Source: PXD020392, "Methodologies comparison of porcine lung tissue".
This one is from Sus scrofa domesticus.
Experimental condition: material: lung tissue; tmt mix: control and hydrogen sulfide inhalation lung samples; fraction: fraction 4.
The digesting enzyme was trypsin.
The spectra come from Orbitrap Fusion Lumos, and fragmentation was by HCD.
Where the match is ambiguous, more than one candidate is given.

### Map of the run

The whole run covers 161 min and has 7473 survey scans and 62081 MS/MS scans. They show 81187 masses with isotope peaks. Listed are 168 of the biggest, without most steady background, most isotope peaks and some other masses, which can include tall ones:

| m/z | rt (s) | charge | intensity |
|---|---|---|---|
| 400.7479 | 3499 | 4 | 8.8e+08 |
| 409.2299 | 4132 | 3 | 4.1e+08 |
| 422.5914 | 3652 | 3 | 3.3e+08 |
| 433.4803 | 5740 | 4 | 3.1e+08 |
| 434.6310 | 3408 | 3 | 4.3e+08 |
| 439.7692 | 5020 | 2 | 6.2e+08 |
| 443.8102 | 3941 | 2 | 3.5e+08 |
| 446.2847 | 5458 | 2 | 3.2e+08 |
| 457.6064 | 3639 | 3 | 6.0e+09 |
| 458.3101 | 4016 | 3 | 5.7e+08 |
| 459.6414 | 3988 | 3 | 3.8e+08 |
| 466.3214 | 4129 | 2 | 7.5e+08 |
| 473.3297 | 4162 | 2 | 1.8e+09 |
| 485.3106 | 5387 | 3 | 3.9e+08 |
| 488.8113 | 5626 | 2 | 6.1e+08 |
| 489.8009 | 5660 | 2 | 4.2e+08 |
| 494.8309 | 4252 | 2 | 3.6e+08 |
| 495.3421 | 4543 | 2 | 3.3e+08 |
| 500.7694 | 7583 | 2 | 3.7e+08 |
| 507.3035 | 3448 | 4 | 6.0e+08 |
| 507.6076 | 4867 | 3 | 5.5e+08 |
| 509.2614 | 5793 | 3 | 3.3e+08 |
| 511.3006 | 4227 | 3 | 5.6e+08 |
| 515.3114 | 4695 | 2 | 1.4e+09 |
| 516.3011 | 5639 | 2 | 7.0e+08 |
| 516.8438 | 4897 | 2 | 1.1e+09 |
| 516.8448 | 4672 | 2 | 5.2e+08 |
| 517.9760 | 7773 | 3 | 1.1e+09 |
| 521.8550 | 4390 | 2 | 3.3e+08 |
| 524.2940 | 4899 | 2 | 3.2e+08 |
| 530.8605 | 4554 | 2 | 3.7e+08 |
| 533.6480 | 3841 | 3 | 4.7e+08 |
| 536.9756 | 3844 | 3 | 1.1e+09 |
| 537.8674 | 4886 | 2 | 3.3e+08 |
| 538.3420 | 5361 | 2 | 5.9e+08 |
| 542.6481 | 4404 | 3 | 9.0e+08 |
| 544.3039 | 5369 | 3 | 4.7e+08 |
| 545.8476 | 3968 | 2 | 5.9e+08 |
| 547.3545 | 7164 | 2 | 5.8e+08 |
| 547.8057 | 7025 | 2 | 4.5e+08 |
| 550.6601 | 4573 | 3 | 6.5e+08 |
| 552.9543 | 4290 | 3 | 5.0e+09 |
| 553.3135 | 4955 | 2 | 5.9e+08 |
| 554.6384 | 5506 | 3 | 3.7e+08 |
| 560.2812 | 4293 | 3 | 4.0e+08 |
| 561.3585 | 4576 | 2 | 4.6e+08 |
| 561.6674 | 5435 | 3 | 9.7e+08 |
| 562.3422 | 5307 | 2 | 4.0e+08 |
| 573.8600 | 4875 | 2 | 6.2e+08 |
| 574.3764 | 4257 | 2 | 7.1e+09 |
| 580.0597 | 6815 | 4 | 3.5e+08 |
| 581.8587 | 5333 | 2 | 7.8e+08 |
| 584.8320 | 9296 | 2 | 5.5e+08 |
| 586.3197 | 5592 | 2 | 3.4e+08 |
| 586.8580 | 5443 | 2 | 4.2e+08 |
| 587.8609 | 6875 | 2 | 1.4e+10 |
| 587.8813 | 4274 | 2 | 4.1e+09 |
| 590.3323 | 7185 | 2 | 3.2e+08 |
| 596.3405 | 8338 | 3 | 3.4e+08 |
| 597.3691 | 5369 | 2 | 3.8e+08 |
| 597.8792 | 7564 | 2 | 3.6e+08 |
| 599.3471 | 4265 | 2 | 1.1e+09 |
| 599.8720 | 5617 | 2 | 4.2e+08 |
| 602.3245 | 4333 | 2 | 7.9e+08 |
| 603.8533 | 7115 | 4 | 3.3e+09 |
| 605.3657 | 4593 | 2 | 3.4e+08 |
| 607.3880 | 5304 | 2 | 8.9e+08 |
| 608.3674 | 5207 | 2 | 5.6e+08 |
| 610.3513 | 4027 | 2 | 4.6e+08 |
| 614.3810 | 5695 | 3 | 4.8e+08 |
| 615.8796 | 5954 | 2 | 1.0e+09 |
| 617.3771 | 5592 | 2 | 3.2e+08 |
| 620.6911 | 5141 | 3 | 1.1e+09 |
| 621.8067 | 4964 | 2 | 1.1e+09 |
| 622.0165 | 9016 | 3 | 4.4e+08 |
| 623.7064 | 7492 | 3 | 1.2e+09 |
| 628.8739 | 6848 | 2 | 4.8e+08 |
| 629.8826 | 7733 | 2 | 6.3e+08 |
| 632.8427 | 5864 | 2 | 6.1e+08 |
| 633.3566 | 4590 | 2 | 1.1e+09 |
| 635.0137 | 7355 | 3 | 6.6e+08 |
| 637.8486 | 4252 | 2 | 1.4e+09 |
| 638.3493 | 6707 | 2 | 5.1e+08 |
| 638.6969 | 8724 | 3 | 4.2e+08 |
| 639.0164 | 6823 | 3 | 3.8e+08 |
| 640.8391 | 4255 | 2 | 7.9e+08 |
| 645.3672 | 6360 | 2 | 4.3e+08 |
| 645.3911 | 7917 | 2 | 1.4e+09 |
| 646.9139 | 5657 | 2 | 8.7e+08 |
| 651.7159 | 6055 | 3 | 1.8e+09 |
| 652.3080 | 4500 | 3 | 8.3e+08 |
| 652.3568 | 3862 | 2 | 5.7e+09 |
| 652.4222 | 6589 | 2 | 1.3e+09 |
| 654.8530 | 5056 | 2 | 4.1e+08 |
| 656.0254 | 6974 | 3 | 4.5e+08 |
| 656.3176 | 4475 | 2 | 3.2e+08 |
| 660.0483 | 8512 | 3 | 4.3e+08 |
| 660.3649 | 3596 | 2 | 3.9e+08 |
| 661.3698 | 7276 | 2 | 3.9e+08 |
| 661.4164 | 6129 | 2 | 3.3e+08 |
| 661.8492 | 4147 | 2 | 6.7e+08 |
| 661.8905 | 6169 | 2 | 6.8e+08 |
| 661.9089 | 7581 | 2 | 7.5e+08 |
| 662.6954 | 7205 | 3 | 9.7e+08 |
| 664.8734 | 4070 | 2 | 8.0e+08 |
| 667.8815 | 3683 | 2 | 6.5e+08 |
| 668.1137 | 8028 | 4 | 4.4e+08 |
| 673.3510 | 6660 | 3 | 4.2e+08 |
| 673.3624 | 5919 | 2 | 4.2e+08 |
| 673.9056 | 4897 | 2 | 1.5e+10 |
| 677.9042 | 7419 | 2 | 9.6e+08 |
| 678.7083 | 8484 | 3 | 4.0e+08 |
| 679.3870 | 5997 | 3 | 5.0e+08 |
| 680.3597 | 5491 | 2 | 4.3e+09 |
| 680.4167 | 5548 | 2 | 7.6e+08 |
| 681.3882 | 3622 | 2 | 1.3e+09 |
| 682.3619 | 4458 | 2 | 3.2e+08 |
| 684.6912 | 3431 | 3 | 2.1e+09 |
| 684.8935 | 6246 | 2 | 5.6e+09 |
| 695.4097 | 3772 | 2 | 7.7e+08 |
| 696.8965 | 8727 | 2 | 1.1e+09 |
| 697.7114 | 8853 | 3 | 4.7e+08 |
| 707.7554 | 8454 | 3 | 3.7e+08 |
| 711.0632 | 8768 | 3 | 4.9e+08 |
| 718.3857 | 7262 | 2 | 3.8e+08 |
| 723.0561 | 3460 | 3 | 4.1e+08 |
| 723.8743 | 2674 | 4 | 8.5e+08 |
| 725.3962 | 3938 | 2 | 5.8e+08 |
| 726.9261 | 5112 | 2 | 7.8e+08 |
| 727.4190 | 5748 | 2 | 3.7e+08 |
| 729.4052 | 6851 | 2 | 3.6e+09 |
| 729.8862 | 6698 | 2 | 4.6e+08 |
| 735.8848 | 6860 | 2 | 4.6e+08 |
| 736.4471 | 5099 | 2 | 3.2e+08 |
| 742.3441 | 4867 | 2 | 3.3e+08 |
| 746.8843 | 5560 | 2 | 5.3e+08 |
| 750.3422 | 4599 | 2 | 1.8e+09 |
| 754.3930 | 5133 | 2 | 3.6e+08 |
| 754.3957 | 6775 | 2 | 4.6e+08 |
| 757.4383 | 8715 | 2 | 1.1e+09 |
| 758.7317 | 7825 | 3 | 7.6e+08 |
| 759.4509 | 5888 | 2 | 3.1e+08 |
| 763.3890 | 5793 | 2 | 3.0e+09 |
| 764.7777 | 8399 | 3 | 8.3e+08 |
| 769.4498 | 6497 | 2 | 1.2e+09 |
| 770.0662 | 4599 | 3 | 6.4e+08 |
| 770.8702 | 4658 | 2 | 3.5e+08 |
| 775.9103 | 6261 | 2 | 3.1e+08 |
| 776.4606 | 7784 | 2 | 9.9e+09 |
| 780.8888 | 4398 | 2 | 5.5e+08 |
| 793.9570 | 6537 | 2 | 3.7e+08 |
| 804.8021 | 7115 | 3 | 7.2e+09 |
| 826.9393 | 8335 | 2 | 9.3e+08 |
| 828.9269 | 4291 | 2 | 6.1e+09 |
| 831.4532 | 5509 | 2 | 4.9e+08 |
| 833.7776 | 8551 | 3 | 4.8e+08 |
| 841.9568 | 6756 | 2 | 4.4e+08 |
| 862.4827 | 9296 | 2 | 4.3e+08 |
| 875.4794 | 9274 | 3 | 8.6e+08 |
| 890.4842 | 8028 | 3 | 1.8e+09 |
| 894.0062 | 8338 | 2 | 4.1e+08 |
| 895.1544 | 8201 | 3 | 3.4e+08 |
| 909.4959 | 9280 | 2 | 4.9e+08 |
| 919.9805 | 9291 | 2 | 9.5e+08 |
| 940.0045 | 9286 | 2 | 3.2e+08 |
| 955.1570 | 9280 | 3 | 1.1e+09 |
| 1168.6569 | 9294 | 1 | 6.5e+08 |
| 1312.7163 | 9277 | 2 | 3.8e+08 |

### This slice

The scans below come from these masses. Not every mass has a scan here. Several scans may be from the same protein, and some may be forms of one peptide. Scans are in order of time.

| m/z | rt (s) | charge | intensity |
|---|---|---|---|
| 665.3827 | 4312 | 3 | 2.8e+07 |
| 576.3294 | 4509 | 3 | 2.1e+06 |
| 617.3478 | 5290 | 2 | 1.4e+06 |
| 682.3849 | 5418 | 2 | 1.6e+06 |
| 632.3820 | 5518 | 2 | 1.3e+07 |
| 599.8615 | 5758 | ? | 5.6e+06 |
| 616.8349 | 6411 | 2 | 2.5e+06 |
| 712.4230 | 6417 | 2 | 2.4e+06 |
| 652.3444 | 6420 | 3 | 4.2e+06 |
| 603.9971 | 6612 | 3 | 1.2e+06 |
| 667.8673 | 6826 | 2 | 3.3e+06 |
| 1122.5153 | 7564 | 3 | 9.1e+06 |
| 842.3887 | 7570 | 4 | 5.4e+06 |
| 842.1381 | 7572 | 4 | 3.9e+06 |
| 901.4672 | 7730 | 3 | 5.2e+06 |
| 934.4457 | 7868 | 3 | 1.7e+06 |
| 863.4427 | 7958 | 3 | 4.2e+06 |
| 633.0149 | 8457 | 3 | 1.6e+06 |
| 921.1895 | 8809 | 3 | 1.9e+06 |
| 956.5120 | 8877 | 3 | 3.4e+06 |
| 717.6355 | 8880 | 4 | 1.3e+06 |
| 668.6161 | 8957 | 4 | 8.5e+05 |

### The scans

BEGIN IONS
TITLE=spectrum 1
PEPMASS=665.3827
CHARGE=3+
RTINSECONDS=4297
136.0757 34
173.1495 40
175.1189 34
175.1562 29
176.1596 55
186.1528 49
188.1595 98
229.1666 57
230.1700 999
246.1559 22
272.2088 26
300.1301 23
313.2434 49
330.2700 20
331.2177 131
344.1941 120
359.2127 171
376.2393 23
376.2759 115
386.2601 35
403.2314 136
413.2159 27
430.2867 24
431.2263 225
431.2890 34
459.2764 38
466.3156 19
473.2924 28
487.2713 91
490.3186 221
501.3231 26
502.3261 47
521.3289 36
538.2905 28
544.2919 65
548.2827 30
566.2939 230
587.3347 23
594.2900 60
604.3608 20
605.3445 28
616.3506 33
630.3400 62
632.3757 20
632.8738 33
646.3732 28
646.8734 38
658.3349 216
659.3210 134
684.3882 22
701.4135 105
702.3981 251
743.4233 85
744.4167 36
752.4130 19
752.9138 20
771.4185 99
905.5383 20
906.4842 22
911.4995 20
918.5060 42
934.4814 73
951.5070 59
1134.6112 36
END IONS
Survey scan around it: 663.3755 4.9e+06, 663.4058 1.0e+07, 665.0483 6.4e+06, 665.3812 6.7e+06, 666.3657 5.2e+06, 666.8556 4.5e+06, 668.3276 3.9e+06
Matched peaks: no assignments
Top candidate: unidentified

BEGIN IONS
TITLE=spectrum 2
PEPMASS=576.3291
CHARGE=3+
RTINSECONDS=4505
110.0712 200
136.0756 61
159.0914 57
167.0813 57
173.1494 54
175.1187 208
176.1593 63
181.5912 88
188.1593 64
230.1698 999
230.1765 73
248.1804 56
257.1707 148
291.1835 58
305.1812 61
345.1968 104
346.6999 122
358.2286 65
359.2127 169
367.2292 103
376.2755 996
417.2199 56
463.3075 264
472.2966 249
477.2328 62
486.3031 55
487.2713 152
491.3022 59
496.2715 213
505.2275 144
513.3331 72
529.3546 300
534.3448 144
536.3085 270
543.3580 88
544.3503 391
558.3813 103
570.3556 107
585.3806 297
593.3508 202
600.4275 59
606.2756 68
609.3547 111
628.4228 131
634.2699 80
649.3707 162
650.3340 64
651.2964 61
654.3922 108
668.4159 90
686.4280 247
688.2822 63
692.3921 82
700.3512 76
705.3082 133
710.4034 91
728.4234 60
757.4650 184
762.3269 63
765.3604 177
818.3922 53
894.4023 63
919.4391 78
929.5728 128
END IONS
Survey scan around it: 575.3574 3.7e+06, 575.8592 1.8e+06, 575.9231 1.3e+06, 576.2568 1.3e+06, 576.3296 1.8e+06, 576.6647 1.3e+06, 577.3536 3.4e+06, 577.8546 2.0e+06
Matched peaks:
- 376.2755: y1
- 513.3331: y2
- 257.1707: y2²⁺
- 570.3556: y3
- 728.4234: y5
- 359.2127: b1
- 472.2966: b2
- 585.3806: b3
- 686.4280: b4
- 668.4159: b4-H2O
- 110.0712: imm(H)
- 230.1698: whole tag
Top candidate: (tmt)-ELLTPSEGTGHK(tmt) (almost certain)
Protein: Spastic paraplegia 11 (Autosomal recessive) (SPG11, A0A0B8RS88)

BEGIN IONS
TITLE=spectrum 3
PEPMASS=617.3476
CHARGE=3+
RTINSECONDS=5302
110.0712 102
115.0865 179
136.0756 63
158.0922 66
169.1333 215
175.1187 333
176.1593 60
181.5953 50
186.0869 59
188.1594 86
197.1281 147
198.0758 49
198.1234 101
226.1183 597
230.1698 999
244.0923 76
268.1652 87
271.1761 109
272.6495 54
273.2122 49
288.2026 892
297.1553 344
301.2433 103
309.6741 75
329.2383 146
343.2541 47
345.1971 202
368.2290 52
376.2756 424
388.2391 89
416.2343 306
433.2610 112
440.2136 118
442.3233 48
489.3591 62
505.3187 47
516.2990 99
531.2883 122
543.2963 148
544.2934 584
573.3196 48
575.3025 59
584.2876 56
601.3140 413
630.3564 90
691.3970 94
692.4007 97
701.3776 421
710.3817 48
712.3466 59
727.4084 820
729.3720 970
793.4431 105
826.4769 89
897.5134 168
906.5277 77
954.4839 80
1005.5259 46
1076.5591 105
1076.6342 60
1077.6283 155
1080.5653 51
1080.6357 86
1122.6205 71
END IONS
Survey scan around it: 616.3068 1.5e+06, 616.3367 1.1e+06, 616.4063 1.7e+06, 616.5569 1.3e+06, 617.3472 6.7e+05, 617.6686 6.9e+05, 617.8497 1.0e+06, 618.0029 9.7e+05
Matched peaks: no assignments
Top candidate: none found
Several fragments fit a peptide of similar m/z: (tmt)-DAQGQPQAVPVAGDLR, 3+, precursor 617.67. Ions: y1 175.1187, y2 288.2026, b2 416.2343, y5 531.2883, b3 544.2934, b4 601.3140, y6 630.3564, y7 727.4084, b5 729.3720, y8 826.4769, y9 897.5134, b7 954.4839, y11 1122.6205

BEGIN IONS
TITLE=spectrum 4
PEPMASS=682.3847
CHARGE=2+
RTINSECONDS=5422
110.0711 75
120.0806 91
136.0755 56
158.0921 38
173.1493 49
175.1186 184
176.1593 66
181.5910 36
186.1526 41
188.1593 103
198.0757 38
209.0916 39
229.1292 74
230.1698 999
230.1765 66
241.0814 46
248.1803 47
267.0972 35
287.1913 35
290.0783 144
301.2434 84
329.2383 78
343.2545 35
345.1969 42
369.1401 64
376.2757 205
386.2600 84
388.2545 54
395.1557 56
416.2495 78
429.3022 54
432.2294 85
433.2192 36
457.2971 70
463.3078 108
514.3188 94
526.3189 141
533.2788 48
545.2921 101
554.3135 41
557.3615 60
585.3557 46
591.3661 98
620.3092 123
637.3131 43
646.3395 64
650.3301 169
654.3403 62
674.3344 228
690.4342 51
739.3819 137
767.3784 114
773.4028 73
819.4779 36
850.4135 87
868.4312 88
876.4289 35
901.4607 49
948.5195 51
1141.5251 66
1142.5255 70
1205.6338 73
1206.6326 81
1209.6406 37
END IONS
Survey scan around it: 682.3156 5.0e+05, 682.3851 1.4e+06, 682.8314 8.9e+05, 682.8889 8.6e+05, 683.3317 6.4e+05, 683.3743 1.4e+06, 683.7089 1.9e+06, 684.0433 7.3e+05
Matched peaks:
- 376.2757: y1
- 463.3078: y2
- 591.3661: y3
- 690.4342: y4
- 819.4779: y5
- 948.5195: y6
- 416.2495: b1
- 545.2921: b2
- 674.3344: b3
- 773.4028: b4
- 901.4607: b5
- 388.2545: a1
- 646.3395: a3
- 230.1698: whole tag
Top candidate: (tmt)-WEEVQSK(tmt) (almost certain)
Protein: Probable proton-coupled zinc antiporter SLC30A4 (SLC30A4, A0A8D0M6J0)

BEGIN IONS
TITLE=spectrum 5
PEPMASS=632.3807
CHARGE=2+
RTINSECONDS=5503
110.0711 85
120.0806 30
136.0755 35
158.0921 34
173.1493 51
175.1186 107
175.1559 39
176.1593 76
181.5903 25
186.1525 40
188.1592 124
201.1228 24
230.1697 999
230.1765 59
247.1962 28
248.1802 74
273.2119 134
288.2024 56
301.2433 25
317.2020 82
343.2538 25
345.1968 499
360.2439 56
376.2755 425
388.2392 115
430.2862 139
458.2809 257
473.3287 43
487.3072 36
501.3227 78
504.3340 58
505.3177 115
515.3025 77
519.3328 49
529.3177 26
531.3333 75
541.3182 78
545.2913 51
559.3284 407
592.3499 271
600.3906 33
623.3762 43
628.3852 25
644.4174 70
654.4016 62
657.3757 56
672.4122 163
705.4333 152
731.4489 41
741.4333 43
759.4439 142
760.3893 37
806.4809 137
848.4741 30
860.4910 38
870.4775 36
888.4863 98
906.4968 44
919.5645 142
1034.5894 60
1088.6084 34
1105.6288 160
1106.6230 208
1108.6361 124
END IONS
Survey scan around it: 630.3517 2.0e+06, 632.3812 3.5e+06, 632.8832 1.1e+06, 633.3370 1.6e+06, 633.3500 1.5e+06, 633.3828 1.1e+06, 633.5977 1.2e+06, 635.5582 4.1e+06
Matched peaks:
- 376.2755: y1
- 505.3177: y2
- 592.3499: y3
- 705.4333: y4
- 806.4809: y5
- 919.5645: y6
- 345.1968: b1
- 458.2809: b2
- 559.3284: b3
- 672.4122: b4
- 759.4439: b5
- 888.4863: b6
- 487.3072: y2-H2O
- 541.3182: b3-H2O
- 654.4016: b4-H2O
- 741.4333: b5-H2O
- 870.4775: b6-H2O
- 317.2020: a1
- 430.2862: a2
- 531.3333: a3
- 644.4174: a4
- 731.4489: a5
- 860.4910: a6
- 623.3762: prec-H2O²⁺
- 201.1228: LS internal
- 230.1697: whole tag
Top candidate: (tmt)-DLTLSEK(tmt) (almost certain)
Protein: Sushi domain-containing protein (CD55, A0A8D1VVP0)

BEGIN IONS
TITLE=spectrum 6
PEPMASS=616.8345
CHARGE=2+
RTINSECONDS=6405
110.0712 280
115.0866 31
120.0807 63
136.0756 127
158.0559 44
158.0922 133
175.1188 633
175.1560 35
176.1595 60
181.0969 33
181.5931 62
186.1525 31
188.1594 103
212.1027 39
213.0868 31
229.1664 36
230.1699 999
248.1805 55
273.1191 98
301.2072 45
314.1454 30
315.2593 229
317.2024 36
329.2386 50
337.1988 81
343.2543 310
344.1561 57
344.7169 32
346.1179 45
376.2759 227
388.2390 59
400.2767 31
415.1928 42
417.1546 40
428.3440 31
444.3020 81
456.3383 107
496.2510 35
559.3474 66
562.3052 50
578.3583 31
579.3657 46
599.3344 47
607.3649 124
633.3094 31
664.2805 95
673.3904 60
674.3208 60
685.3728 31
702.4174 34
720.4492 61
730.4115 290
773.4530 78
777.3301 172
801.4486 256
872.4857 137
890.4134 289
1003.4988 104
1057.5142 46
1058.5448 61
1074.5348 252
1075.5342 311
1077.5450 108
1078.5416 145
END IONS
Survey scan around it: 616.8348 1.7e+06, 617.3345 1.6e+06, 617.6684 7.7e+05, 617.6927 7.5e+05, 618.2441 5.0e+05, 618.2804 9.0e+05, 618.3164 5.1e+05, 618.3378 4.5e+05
Matched peaks:
- 175.1188: y1
- 674.3208: y8
- 777.3301: y9
- 890.4134: y10
- 343.2543: b1
- 456.3383: b2
- 559.3474: b3
- 673.3904: b5
- 730.4115: b6
- 801.4486: b7
- 872.4857: b8
- 1058.5448: b10
- 158.0922: y1-NH3
- 273.1191: y2-NH3
- 344.1561: y3-NH3
- 415.1928: y4-NH3
- 315.2593: a1
- 428.3440: a2
- 702.4174: a6
- 773.4530: a7
- 230.1699: whole tag
Top candidate: (tmt)-LLCGGGAAADR (almost certain)
Protein: Aldehyde dehydrogenase, mitochondrial (ALDH2, Q2XQV4)

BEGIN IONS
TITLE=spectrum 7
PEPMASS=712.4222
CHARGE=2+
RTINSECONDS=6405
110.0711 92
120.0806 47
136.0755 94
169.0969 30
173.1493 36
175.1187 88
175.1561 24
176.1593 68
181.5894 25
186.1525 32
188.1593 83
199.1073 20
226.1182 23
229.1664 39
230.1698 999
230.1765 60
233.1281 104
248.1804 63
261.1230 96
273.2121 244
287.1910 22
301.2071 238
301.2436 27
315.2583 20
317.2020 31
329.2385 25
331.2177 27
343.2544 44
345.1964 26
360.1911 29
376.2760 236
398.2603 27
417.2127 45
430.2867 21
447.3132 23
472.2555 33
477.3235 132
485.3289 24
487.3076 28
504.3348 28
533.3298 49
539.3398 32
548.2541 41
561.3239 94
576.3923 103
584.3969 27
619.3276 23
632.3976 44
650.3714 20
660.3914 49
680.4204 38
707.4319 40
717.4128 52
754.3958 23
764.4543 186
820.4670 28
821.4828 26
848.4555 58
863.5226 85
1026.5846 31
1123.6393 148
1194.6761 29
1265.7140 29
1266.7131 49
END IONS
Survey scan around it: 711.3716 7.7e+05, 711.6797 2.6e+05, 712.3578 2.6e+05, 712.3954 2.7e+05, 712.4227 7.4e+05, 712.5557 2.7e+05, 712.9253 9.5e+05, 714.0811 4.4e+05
Matched peaks:
- 376.2760: y1
- 477.3235: y2
- 576.3923: y3
- 707.4319: y4
- 764.4543: y5
- 863.5226: y6
- 1026.5846: y7
- 1123.6393: y8
- 301.2071: b1
- 398.2603: b2
- 561.3239: b3
- 660.3914: b4
- 717.4128: b5
- 848.4555: b6
- 273.2121: a1
- 533.3298: a3
- 632.3976: a4
- 233.1281: PY-CO internal
- 261.1230: PY internal
- 360.1911: PYV internal
- 417.2127: PYVG internal
- 548.2541: PYVGM internal
- 136.0755: imm(Y)
- 230.1698: whole tag
Top candidate: (tmt)-APYVGMVTK(tmt) (almost certain)
Protein: CCR4-NOT transcription complex subunit 2 (CNOT2, A0A8D1RZP3)

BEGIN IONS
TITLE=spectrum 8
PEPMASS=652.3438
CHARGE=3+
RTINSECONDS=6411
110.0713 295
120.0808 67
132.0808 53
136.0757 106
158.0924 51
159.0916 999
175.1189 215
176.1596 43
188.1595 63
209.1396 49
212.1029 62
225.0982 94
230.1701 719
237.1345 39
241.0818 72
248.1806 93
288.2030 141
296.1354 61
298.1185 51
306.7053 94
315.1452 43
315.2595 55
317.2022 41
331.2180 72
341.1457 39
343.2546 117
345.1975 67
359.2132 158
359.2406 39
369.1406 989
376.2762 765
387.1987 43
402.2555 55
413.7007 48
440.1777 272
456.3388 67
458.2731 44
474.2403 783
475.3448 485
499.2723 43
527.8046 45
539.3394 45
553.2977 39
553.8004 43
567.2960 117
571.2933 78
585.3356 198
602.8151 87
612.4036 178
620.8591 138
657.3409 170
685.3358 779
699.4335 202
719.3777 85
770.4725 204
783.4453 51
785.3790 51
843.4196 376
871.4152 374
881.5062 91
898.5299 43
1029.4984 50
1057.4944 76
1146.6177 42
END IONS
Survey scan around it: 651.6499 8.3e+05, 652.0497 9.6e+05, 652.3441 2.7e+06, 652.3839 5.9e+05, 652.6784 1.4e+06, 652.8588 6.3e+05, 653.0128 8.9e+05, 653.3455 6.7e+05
Matched peaks:
- 376.2762: y1
- 475.3448: y2
- 612.4036: y3
- 306.7053: y3²⁺
- 699.4335: y4
- 770.4725: y5
- 898.5299: y6
- 359.2132: b1
- 474.2403: b2
- 571.2933: b3
- 685.3358: b4
- 871.4152: b5
- 1057.4944: b6
- 881.5062: y6-NH3
- 331.2180: a1
- 657.3409: a4
- 843.4196: a5
- 1029.4984: a6
- 209.1396: HV-CO internal
- 212.1029: PN internal
- 225.0982: SH internal
- 237.1345: HV internal
- 296.1354: ASH internal
- 315.1452: WQ internal
- 110.0713: imm(H)
- 159.0916: imm(W)
- 230.1701: whole tag
Top candidate: (tmt)-EDPNWWQASHVK(tmt) (almost certain)
Protein: Protein associated with LIN7 2, MAGUK p55 family member (PALS2, A0A8D1IUW9)

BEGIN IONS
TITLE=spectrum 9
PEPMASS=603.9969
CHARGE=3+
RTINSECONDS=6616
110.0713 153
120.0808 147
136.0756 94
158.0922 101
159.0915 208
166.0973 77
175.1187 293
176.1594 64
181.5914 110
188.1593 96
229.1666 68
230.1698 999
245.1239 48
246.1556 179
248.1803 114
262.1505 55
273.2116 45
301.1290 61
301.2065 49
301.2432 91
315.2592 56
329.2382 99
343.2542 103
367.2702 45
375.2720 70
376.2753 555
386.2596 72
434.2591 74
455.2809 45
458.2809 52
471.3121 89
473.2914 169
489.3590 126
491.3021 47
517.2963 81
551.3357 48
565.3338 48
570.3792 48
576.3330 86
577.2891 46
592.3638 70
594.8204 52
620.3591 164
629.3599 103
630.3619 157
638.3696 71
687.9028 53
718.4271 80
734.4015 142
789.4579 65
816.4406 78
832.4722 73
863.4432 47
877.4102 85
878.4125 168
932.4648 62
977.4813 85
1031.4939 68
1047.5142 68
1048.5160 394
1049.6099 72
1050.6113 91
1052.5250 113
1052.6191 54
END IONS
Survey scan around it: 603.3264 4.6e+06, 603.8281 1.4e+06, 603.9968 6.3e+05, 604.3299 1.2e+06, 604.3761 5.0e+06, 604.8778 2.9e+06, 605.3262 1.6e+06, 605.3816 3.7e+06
Matched peaks:
- 376.2753: y1
- 489.3590: y2
- 718.4271: y4
- 789.4579: y5
- 386.2596: b2
- 473.2914: b3
- 620.3591: b4
- 734.4015: b5
- 863.4432: b6
- 455.2809: b3-H2O
- 932.4648: b7-H2O
- 592.3638: a4
- 120.0808: imm(F)
- 230.1698: whole tag
Top candidate: (tmt)-GVSFNESAADNLK(tmt) (almost certain)
Protein: Glucose-6-phosphate isomerase (GARRE1, A0A8D0VXZ0)

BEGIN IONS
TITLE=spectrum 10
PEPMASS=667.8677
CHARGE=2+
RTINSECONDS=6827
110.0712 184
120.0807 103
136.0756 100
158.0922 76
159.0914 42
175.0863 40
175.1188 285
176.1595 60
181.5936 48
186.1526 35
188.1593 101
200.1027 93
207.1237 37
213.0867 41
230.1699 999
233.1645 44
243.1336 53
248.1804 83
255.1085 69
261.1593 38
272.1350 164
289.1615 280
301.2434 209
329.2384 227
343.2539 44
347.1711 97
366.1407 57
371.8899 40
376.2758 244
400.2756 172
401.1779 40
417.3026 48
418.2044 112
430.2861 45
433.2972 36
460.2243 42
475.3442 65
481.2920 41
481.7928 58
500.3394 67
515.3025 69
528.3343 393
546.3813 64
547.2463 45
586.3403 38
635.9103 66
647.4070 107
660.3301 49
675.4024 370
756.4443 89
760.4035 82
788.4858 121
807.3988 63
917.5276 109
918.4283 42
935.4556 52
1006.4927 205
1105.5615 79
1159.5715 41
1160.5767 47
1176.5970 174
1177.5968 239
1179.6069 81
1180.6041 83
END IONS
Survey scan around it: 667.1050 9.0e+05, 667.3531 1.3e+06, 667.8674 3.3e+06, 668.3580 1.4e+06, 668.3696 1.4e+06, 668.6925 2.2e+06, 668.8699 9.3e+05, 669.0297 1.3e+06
Matched peaks:
- 175.1188: y1
- 289.1615: y2
- 418.2044: y3
- 547.2463: y4
- 660.3301: y5
- 807.3988: y6
- 935.4556: y7
- 1006.4927: y8
- 329.2384: b1
- 400.2756: b2
- 528.3343: b3
- 675.4024: b4
- 788.4858: b5
- 917.5276: b6
- 158.0922: y1-NH3
- 272.1350: y2-NH3
- 401.1779: y3-NH3
- 918.4283: y7-NH3
- 301.2434: a1
- 500.3394: a3
- 647.4070: a4
- 200.1027: AQ internal
- 233.1645: FL-CO internal
- 243.1336: LE internal
- 261.1593: FL internal
- 347.1711: AQF internal
- 120.0807: imm(F)
- 230.1699: whole tag
Top candidate: (tmt)-VAQFLEENR (almost certain)
Protein: single-stranded DNA cytosine deaminase (A0A8D1IQ49)

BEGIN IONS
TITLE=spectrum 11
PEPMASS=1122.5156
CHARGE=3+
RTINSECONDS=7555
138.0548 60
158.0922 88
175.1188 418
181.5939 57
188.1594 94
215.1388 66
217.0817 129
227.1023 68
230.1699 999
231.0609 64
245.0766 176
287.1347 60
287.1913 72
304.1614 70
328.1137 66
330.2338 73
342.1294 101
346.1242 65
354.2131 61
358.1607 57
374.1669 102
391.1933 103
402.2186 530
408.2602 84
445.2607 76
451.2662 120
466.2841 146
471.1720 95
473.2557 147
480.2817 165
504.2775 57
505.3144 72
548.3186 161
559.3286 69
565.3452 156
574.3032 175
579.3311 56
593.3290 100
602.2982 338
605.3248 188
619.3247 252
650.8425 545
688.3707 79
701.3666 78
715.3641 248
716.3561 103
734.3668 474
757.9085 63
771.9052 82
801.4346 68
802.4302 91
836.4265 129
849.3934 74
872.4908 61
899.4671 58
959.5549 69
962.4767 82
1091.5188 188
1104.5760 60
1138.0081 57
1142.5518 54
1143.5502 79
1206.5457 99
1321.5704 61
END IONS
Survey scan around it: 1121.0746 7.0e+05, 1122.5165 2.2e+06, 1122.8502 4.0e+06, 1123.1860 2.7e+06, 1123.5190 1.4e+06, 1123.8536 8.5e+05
Matched peaks:
- 175.1188: y1
- 304.1614: y2
- 391.1933: y3
- 504.2775: y4
- 605.3248: y5
- 734.3668: y6
- 849.3934: y7
- 962.4767: y8
- 1091.5188: y9
- 1206.5457: y10
- 1321.5704: y11
- 287.1913: b1
- 402.2186: b2
- 473.2557: b3
- 602.2982: b4
- 959.5549: b5
- 480.2817: b5²⁺
- 593.3290: b7²⁺
- 650.8425: b8²⁺
- 715.3641: b9²⁺
- 771.9052: b10²⁺
- 836.4265: b11²⁺
- 1138.0081: b16²⁺
- 158.0922: y1-NH3
- 287.1347: y2-NH3
- 374.1669: y3-NH3
- 716.3561: y6-H2O
- 445.2607: a3
- 574.3032: a4
- 215.1388: TL internal
- 217.0817: SE internal
- 227.1023: PE internal
- 231.0609: DD internal
- 245.0766: ED internal
- 328.1137: DET-H2O internal
- 342.1294: PED internal
- 346.1242: DET internal
- 358.1607: DEL internal
- 471.1720: PEDE internal
- 230.1699: whole tag
Top candidate: (tmt)-GDAEK(tmt)PEDELEEEDDDELDETLSER (almost certain)
Protein: Mitochondrial import receptor subunit TOM22 homolog (A0A8D1QHQ9)

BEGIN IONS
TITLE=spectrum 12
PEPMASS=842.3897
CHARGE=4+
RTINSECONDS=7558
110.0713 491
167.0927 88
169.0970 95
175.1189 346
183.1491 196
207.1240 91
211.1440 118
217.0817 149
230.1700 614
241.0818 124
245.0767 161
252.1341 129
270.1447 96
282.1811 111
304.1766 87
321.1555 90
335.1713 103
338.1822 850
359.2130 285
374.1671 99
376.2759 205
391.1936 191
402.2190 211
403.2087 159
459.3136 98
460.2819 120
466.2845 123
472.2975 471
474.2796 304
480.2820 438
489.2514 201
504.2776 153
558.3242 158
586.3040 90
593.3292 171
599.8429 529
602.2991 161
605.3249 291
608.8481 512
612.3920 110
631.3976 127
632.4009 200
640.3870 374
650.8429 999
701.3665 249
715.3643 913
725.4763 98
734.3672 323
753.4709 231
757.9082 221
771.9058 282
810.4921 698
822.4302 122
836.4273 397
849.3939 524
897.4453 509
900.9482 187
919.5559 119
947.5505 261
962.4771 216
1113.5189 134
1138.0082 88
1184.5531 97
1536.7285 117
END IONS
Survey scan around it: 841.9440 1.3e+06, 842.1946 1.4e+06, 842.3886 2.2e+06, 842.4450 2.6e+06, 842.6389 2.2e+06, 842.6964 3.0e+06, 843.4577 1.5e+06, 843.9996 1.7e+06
Matched peaks:
- 175.1189: y1
- 391.1936: y3
- 504.2776: y4
- 605.3249: y5
- 734.3672: y6
- 849.3939: y7
- 962.4771: y8
- 402.2190: b2
- 602.2991: b4
- 480.2820: b5²⁺
- 593.3292: b7²⁺
- 650.8429: b8²⁺
- 715.3643: b9²⁺
- 771.9058: b10²⁺
- 836.4273: b11²⁺
- 900.9482: b12²⁺
- 1138.0082: b16²⁺
- 374.1671: y3-NH3
- 230.1700: whole tag
Top candidate: (tmt)-GDAEK(tmt)PEDELEEEDDDELDETLSER via the M+1 peak (almost certain)
Protein: Mitochondrial import receptor subunit TOM22 homolog (A0A8D1QHQ9)

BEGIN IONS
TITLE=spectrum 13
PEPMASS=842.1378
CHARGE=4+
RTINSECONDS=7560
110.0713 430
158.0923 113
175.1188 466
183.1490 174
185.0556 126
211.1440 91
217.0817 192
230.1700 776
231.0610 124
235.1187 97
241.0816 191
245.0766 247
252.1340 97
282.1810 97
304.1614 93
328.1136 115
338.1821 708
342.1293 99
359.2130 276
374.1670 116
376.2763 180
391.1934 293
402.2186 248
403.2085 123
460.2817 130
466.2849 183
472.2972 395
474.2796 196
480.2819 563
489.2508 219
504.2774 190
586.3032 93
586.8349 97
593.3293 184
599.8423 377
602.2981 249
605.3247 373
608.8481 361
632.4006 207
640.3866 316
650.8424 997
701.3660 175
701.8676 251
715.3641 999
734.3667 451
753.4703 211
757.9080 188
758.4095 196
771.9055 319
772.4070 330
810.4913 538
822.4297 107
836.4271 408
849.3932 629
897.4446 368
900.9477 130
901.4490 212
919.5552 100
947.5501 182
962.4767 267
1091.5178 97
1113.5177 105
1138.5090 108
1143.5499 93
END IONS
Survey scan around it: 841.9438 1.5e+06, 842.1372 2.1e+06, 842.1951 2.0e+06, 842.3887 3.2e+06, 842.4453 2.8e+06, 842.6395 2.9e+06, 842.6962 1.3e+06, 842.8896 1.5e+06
Same neutral mass as scan 11, at another charge and at about the same time. Recurring here: scan 11's y2, y3, y4, y5, y6, y7, y8 and y9.
Matched peaks:
- 175.1188: y1
- 304.1614: y2
- 391.1934: y3
- 504.2774: y4
- 605.3247: y5
- 734.3667: y6
- 849.3932: y7
- 962.4767: y8
- 1091.5178: y9
- 402.2186: b2
- 602.2981: b4
- 480.2819: b5²⁺
- 593.3293: b7²⁺
- 650.8424: b8²⁺
- 715.3641: b9²⁺
- 771.9055: b10²⁺
- 836.4271: b11²⁺
- 900.9477: b12²⁺
- 158.0923: y1-NH3
- 374.1670: y3-NH3
- 217.0817: SE internal
- 231.0610: DD internal
- 245.0766: ED internal
- 342.1293: PED internal
- 230.1700: whole tag
- 772.4070: b10²⁺ 13C
- 901.4490: b12²⁺ 13C
Top candidate: (tmt)-GDAEK(tmt)PEDELEEEDDDELDETLSER (almost certain)
Protein: Mitochondrial import receptor subunit TOM22 homolog (A0A8D1QHQ9)
Further peaks fit a co-eluting peptide: (tmt)-ELPALGHPATPPHAPLPGPTASEPLAYDYR, 4+, precursor 841.94. Ions: y2 338.1821, b2 472.2972, b4 640.3866, b5 753.4703, b6 810.4913, y7 897.4446, b7 947.5501, y9 1113.5177

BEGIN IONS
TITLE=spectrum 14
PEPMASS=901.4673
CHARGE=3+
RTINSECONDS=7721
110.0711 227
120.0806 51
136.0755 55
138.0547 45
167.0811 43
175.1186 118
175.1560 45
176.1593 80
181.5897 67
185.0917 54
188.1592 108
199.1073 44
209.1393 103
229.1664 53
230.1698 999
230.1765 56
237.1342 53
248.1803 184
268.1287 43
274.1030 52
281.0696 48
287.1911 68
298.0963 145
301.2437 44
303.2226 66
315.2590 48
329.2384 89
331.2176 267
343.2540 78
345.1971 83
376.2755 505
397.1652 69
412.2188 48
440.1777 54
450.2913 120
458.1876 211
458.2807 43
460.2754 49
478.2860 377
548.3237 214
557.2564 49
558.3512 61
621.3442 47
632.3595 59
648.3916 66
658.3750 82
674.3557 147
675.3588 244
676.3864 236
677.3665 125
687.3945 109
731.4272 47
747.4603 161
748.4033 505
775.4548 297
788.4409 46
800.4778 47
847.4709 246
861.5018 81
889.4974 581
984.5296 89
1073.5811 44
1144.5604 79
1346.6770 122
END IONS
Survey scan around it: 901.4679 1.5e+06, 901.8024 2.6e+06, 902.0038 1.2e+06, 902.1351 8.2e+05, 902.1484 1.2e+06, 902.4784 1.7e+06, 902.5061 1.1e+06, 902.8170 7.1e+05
Matched peaks:
- 376.2755: y1
- 548.3237: y3
- 677.3665: y4
- 748.4033: y5
- 847.4709: y6
- 984.5296: y7
- 1144.5604: y8
- 331.2176: b1
- 478.2860: b2
- 676.3864: b4
- 775.4548: b5
- 889.4974: b6
- 1073.5811: b8
- 1346.6770: b11
- 460.2754: b2-H2O
- 658.3750: b4-H2O
- 303.2226: a1
- 450.2913: a2
- 648.3916: a4
- 747.4603: a5
- 861.5018: a6
- 167.0811: PS-H2O internal
- 185.0917: PS internal
- 199.1073: PT internal
- 209.1393: HV-CO internal
- 237.1342: HV internal
- 274.1030: TGD internal
- 298.0963: C(cam)H internal
- 397.1652: C(cam)HV internal
- 412.2188: PTVN internal
- 458.1876: PSTGD internal
- 557.2564: PSTGDV internal
- 110.0711: imm(H)
- 120.0806: imm(F)
- 230.1698: whole tag
Top candidate: (tmt)-TFPTVNPSTGDVIC(cam)HVAEGDK(tmt) (almost certain)
Protein: Aldehyde dehydrogenase, mitochondrial (ALDH2, Q2XQV4)

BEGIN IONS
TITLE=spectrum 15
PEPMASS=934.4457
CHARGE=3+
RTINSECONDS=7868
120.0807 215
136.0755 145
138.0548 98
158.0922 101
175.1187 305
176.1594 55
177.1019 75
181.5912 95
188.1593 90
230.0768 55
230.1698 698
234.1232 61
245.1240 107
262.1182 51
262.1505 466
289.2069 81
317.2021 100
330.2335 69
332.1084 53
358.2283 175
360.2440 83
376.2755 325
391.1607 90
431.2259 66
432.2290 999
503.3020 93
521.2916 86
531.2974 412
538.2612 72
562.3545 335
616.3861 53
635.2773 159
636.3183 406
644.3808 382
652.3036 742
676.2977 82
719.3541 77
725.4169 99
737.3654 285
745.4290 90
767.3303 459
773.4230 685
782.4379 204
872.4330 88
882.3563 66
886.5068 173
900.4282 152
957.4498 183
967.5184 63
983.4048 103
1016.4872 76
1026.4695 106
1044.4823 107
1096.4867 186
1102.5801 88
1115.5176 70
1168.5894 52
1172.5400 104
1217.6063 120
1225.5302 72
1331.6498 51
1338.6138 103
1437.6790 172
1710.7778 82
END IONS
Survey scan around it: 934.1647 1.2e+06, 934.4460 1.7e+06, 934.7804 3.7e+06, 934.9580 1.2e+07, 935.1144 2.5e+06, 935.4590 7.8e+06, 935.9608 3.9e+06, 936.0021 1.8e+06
Matched peaks:
- 376.2755: y1
- 562.3545: y2
- 725.4169: y3
- 782.4379: y4
- 967.5184: y6
- 1168.5894: y9
- 358.2283: b1
- 521.2916: b2
- 636.3183: b3
- 737.3654: b4
- 900.4282: b5
- 957.4498: b6
- 1044.4823: b7
- 1115.5176: b8
- 1172.5400: b9
- 719.3541: b4-H2O
- 1026.4695: b7-H2O
- 330.2335: a1
- 872.4330: a5
- 1016.4872: a7
- 391.1607: AGFD internal
- 120.0807: imm(F)
- 136.0755: imm(Y)
- 230.1698: whole tag
Top candidate: (tmt)-QYDTYGSAGFDAGAGGSGQGYWK(tmt) (almost certain)
Protein: DnaJ heat shock protein family (Hsp40) member A3 (DNAJA3, A0A8D0VLW7)

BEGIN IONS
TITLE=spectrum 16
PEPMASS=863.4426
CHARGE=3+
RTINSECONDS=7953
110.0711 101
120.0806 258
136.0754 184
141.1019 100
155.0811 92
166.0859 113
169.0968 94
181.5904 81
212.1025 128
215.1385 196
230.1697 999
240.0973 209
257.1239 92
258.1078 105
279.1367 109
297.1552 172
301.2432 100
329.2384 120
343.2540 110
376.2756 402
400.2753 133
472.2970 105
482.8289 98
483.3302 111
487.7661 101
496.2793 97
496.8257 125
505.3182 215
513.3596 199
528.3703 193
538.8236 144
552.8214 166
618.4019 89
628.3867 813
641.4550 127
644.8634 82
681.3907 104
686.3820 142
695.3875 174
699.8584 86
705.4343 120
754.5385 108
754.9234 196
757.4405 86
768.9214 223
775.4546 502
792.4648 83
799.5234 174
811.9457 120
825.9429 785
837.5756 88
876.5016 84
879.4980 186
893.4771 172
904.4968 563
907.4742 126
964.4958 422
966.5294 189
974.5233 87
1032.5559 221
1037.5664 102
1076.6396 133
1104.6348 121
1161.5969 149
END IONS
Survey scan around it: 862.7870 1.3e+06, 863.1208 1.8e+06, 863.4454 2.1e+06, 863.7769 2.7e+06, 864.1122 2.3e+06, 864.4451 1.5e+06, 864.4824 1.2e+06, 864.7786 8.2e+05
Matched peaks:
- 166.0859: y1
- 343.2540: b1
- 472.2970: b2
- 757.4405: b4
- 496.2793: b6²⁺
- 1104.6348: b7
- 552.8214: b7²⁺
- 644.8634: b9²⁺
- 695.3875: b10²⁺
- 768.9214: b11²⁺
- 825.9429: b12²⁺
- 907.4742: b13²⁺
- 964.4958: b14²⁺
- 974.5233: b6-NH3
- 487.7661: b6-NH3²⁺
- 686.3820: b10-H2O²⁺
- 1076.6396: a7
- 297.1552: PAQ internal
- 110.0711: imm(H)
- 120.0806: imm(F)
- 136.0754: imm(Y)
- 230.1697: whole tag
Top candidate: (tmt)-LEERPHLPSTFNYNPAQQAF (almost certain)
Protein: CCR4-NOT transcription complex subunit 2 (CNOT2, A0A8D1RZP3)

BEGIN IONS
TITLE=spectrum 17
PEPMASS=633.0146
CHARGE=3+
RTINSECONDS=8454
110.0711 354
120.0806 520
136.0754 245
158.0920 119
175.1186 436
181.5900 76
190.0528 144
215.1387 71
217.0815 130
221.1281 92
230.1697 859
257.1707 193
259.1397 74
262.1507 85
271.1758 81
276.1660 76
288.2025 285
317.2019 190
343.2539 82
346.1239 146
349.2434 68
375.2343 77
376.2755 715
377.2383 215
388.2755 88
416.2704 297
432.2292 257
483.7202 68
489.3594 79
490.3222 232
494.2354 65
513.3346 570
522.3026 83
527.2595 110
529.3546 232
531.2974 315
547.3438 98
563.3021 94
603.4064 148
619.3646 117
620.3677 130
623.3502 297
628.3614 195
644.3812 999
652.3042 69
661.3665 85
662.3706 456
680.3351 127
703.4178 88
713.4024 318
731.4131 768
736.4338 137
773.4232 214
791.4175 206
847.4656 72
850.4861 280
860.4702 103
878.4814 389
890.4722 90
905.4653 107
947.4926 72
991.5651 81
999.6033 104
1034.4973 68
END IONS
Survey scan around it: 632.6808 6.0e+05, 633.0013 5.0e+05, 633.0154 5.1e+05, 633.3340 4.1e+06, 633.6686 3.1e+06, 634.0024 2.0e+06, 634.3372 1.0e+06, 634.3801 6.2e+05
Matched peaks:
- 376.2755: y1
- 513.3346: y2
- 257.1707: y2²⁺
- 628.3614: y3
- 791.4175: y4
- 905.4653: y5
- 317.2019: b1
- 416.2704: b2
- 529.3546: b3
- 644.3812: b4
- 731.4131: b5
- 878.4814: b6
- 991.5651: b7
- 713.4024: b5-H2O
- 860.4702: b6-H2O
- 388.2755: a2
- 703.4178: a5
- 850.4861: a6
- 110.0711: imm(H)
- 120.0806: imm(F)
- 136.0754: imm(Y)
- 230.1697: whole tag
Top candidate: (tmt)-SVLDSFLNYDHK(tmt) via the M+1 peak (almost certain)
Protein: Spastic paraplegia 11 (Autosomal recessive) (SPG11, A0A0B8RS88)

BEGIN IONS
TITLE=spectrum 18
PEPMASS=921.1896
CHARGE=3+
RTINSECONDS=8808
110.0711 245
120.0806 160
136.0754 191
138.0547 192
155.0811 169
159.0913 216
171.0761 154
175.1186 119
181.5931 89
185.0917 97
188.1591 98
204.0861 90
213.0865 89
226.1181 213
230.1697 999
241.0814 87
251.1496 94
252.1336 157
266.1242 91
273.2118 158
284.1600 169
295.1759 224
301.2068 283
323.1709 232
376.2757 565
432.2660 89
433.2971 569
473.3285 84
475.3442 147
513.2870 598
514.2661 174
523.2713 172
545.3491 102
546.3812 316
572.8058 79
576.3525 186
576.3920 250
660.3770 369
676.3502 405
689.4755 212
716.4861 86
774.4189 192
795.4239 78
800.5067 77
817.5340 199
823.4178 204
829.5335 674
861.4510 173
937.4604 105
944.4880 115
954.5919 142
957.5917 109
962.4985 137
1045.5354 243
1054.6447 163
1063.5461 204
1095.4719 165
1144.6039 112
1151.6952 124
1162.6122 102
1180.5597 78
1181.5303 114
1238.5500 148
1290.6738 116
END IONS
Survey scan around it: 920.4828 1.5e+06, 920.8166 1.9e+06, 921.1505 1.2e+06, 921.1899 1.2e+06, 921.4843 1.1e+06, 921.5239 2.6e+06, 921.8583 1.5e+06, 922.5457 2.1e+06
Matched peaks:
- 376.2757: y1
- 475.3442: y2
- 576.3920: y3
- 689.4755: y4
- 817.5340: y5
- 954.5919: y6
- 432.2660: b2
- 545.3491: b3
- 660.3770: b4
- 774.4189: b5
- 861.4510: b6
- 962.4985: b7
- 1063.5461: b8
- 1162.6122: b9
- 1290.6738: b10
- 800.5067: y5-NH3
- 944.4880: b7-H2O
- 1045.5354: b8-H2O
- 1144.6039: b9-H2O
- 110.0711: imm(H)
- 136.0754: imm(Y)
- 230.1697: whole tag
Top candidate: (tmt)-TTLDNSTTVQYAGLLHQLTVK(tmt) (almost certain)
Protein: Dynein light chain roadblock-type 2 (DYNLRB2, A0A8D0JX90)

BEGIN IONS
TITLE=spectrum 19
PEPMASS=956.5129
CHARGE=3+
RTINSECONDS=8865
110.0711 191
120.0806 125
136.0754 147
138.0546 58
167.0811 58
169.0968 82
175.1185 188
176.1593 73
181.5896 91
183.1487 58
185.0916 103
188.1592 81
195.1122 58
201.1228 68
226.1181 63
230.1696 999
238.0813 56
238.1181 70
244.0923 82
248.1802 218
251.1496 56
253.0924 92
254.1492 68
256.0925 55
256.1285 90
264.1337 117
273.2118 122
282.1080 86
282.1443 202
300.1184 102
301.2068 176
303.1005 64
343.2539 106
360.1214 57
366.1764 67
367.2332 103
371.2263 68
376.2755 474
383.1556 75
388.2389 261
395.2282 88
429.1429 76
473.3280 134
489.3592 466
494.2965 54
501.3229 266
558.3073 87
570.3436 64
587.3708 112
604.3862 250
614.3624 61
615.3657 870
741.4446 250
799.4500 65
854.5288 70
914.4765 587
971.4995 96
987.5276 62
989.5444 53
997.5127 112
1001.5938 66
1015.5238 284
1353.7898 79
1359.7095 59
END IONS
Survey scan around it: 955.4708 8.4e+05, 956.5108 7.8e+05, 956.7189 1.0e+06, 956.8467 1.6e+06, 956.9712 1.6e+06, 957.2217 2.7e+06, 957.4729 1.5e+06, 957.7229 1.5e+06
Matched peaks:
- 376.2755: y1
- 489.3592: y2
- 604.3862: y3
- 741.4446: y4
- 371.2263: y4²⁺
- 854.5288: y5
- 1001.5938: y6
- 1359.7095: y9
- 301.2068: b1
- 388.2389: b2
- 501.3229: b3
- 615.3657: b4
- 799.4500: b6
- 914.4765: b7
- 1015.5238: b8
- 997.5127: b8-H2O
- 273.2118: a1
- 473.3280: a3
- 587.3708: a4
- 987.5276: a8
- 167.0811: PS-H2O internal
- 185.0916: PS internal
- 195.1122: PP internal
- 201.1228: SL internal
- 244.0923: NE internal
- 251.1496: LH internal
- 253.0924: HD internal
- 264.1337: PPS-H2O internal
- 282.1080: PSD-H2O internal
- 282.1443: PPS internal
- 300.1184: PSD internal
- 366.1764: LHD internal
- 395.2282: PPSI internal
- 494.2965: PPSIV internal
- 110.0711: imm(H)
- 120.0806: imm(F)
- 230.1696: whole tag
Top candidate: (tmt)-ASLNPSDTPPSIVNEDFLHDLK(tmt) (almost certain)
Protein: Alkylglycerone-phosphate synthase (AGPS, A0A8D0NFE2)

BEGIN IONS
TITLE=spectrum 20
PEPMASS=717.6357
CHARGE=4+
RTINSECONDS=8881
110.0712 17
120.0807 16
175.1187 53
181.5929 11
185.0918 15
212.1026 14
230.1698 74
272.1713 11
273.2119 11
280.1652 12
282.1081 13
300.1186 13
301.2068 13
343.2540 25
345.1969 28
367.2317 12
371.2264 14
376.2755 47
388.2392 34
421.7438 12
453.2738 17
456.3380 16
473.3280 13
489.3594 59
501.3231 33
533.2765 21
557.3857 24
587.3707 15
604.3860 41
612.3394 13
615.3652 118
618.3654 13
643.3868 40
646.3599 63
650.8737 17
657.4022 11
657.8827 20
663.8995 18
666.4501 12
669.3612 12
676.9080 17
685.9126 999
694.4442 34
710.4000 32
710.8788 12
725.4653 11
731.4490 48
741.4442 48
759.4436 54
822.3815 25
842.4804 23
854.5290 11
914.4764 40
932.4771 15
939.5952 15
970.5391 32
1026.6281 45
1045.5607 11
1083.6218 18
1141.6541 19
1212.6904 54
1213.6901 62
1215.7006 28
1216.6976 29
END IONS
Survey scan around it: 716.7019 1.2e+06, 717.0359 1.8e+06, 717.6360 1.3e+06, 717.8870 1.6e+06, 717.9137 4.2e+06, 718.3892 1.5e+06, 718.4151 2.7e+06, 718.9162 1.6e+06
The same neutral mass as scan 19, in a different charge state and at about the same time. The peaks in common include that scan's b4, b7, y1, y2, y3, y4, y4²⁺ and y5.
Matched peaks:
- 376.2755: y1
- 489.3594: y2
- 604.3860: y3
- 741.4442: y4
- 371.2264: y4²⁺
- 854.5290: y5
- 301.2068: b1
- 388.2392: b2
- 501.3231: b3
- 615.3652: b4
- 914.4764: b7
- 273.2119: a1
- 473.3280: a3
- 587.3707: a4
- 110.0712: imm(H)
- 120.0807: imm(F)
- 230.1698: whole tag
Top candidate: (tmt)-ASLNPSDTPPSIVNEDFLHDLK(tmt) (highly likely)
Protein: Alkylglycerone-phosphate synthase (AGPS, A0A8D0NFE2)

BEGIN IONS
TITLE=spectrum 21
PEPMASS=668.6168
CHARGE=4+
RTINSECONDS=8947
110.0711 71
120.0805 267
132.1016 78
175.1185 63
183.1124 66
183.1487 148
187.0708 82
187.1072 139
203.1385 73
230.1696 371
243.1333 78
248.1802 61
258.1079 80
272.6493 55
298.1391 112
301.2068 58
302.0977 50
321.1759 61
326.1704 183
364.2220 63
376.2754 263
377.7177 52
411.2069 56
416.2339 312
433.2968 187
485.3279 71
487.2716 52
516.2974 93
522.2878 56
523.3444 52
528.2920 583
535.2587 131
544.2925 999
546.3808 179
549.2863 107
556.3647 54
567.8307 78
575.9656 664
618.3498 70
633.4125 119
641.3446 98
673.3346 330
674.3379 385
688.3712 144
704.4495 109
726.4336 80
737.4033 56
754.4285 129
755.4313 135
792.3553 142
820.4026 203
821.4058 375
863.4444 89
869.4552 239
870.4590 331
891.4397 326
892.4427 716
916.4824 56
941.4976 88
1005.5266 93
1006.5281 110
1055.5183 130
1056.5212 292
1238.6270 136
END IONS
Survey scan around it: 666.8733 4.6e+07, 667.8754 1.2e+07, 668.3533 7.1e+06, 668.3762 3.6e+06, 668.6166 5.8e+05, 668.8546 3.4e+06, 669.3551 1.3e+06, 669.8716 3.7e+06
Matched peaks: no assignments
Top candidate: unidentified

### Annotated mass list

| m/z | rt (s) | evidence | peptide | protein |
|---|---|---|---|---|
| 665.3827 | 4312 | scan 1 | unassigned | - |
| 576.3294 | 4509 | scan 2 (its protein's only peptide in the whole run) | (tmt)-ELLTPSEGTGHK(tmt) | SPG11 (rests on one peptide) |
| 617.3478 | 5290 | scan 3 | unassigned | - |
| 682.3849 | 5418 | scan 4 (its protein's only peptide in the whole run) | (tmt)-WEEVQSK(tmt) | SLC30A4 (rests on one peptide) |
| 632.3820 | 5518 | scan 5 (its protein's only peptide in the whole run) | (tmt)-DLTLSEK(tmt) | CD55 (rests on one peptide) |
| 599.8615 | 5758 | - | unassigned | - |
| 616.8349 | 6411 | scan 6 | (tmt)-LLCGGGAAADR | ALDH2 |
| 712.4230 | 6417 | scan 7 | (tmt)-APYVGMVTK(tmt) | CNOT2 |
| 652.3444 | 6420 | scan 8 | (tmt)-EDPNWWQASHVK(tmt) | PALS2 |
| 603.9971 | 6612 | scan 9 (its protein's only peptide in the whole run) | (tmt)-GVSFNESAADNLK(tmt) | GARRE1 (rests on one peptide) |
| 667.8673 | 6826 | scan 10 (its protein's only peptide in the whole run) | (tmt)-VAQFLEENR | single-stranded DNA cytosine deaminase (A0A8D1IQ49) (rests on one peptide) |
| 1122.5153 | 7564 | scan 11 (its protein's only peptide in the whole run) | (tmt)-GDAEK(tmt)PEDELEEEDDDELDETLSER | Mitochondrial import receptor subunit TOM22 homolog (A0A8D1QHQ9) (rests on one peptide) |
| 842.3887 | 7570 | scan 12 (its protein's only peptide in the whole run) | (tmt)-GDAEK(tmt)PEDELEEEDDDELDETLSER via the M+1 peak | Mitochondrial import receptor subunit TOM22 homolog (A0A8D1QHQ9) (rests on one peptide) |
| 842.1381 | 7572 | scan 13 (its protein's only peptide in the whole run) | (tmt)-GDAEK(tmt)PEDELEEEDDDELDETLSER | Mitochondrial import receptor subunit TOM22 homolog (A0A8D1QHQ9) (rests on one peptide) |
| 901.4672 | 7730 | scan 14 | (tmt)-TFPTVNPSTGDVIC(cam)HVAEGDK(tmt) | ALDH2 |
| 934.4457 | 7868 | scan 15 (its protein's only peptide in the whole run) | (tmt)-QYDTYGSAGFDAGAGGSGQGYWK(tmt) | DNAJA3 (rests on one peptide) |
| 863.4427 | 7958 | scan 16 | (tmt)-LEERPHLPSTFNYNPAQQAF | CNOT2 |
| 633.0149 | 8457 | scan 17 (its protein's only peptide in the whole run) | (tmt)-SVLDSFLNYDHK(tmt) via the M+1 peak | SPG11 (rests on one peptide) |
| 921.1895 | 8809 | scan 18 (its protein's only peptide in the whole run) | (tmt)-TTLDNSTTVQYAGLLHQLTVK(tmt) | DYNLRB2 (rests on one peptide) |
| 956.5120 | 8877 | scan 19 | (tmt)-ASLNPSDTPPSIVNEDFLHDLK(tmt) | AGPS |
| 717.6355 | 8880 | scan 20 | (tmt)-ASLNPSDTPPSIVNEDFLHDLK(tmt) | AGPS |
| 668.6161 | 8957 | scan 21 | unassigned | - |

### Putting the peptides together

- Scans 2 and 17: 2 peptides of Spastic paraplegia 11 (Autosomal recessive) (SPG11, A0A0B8RS88). These scans cover residues 584-595 and 1820-1831 of its 2202 residues.
- Scans 6 and 14: 2 peptides of Aldehyde dehydrogenase, mitochondrial (ALDH2, Q2XQV4). These scans cover residues 57-77 and 388-398 of its 521 residues.
- Scans 7 and 16: 2 peptides of CCR4-NOT transcription complex subunit 2 (CNOT2, A0A8D1RZP3). These scans cover residues 294-302 and 559-578 of its 578 residues.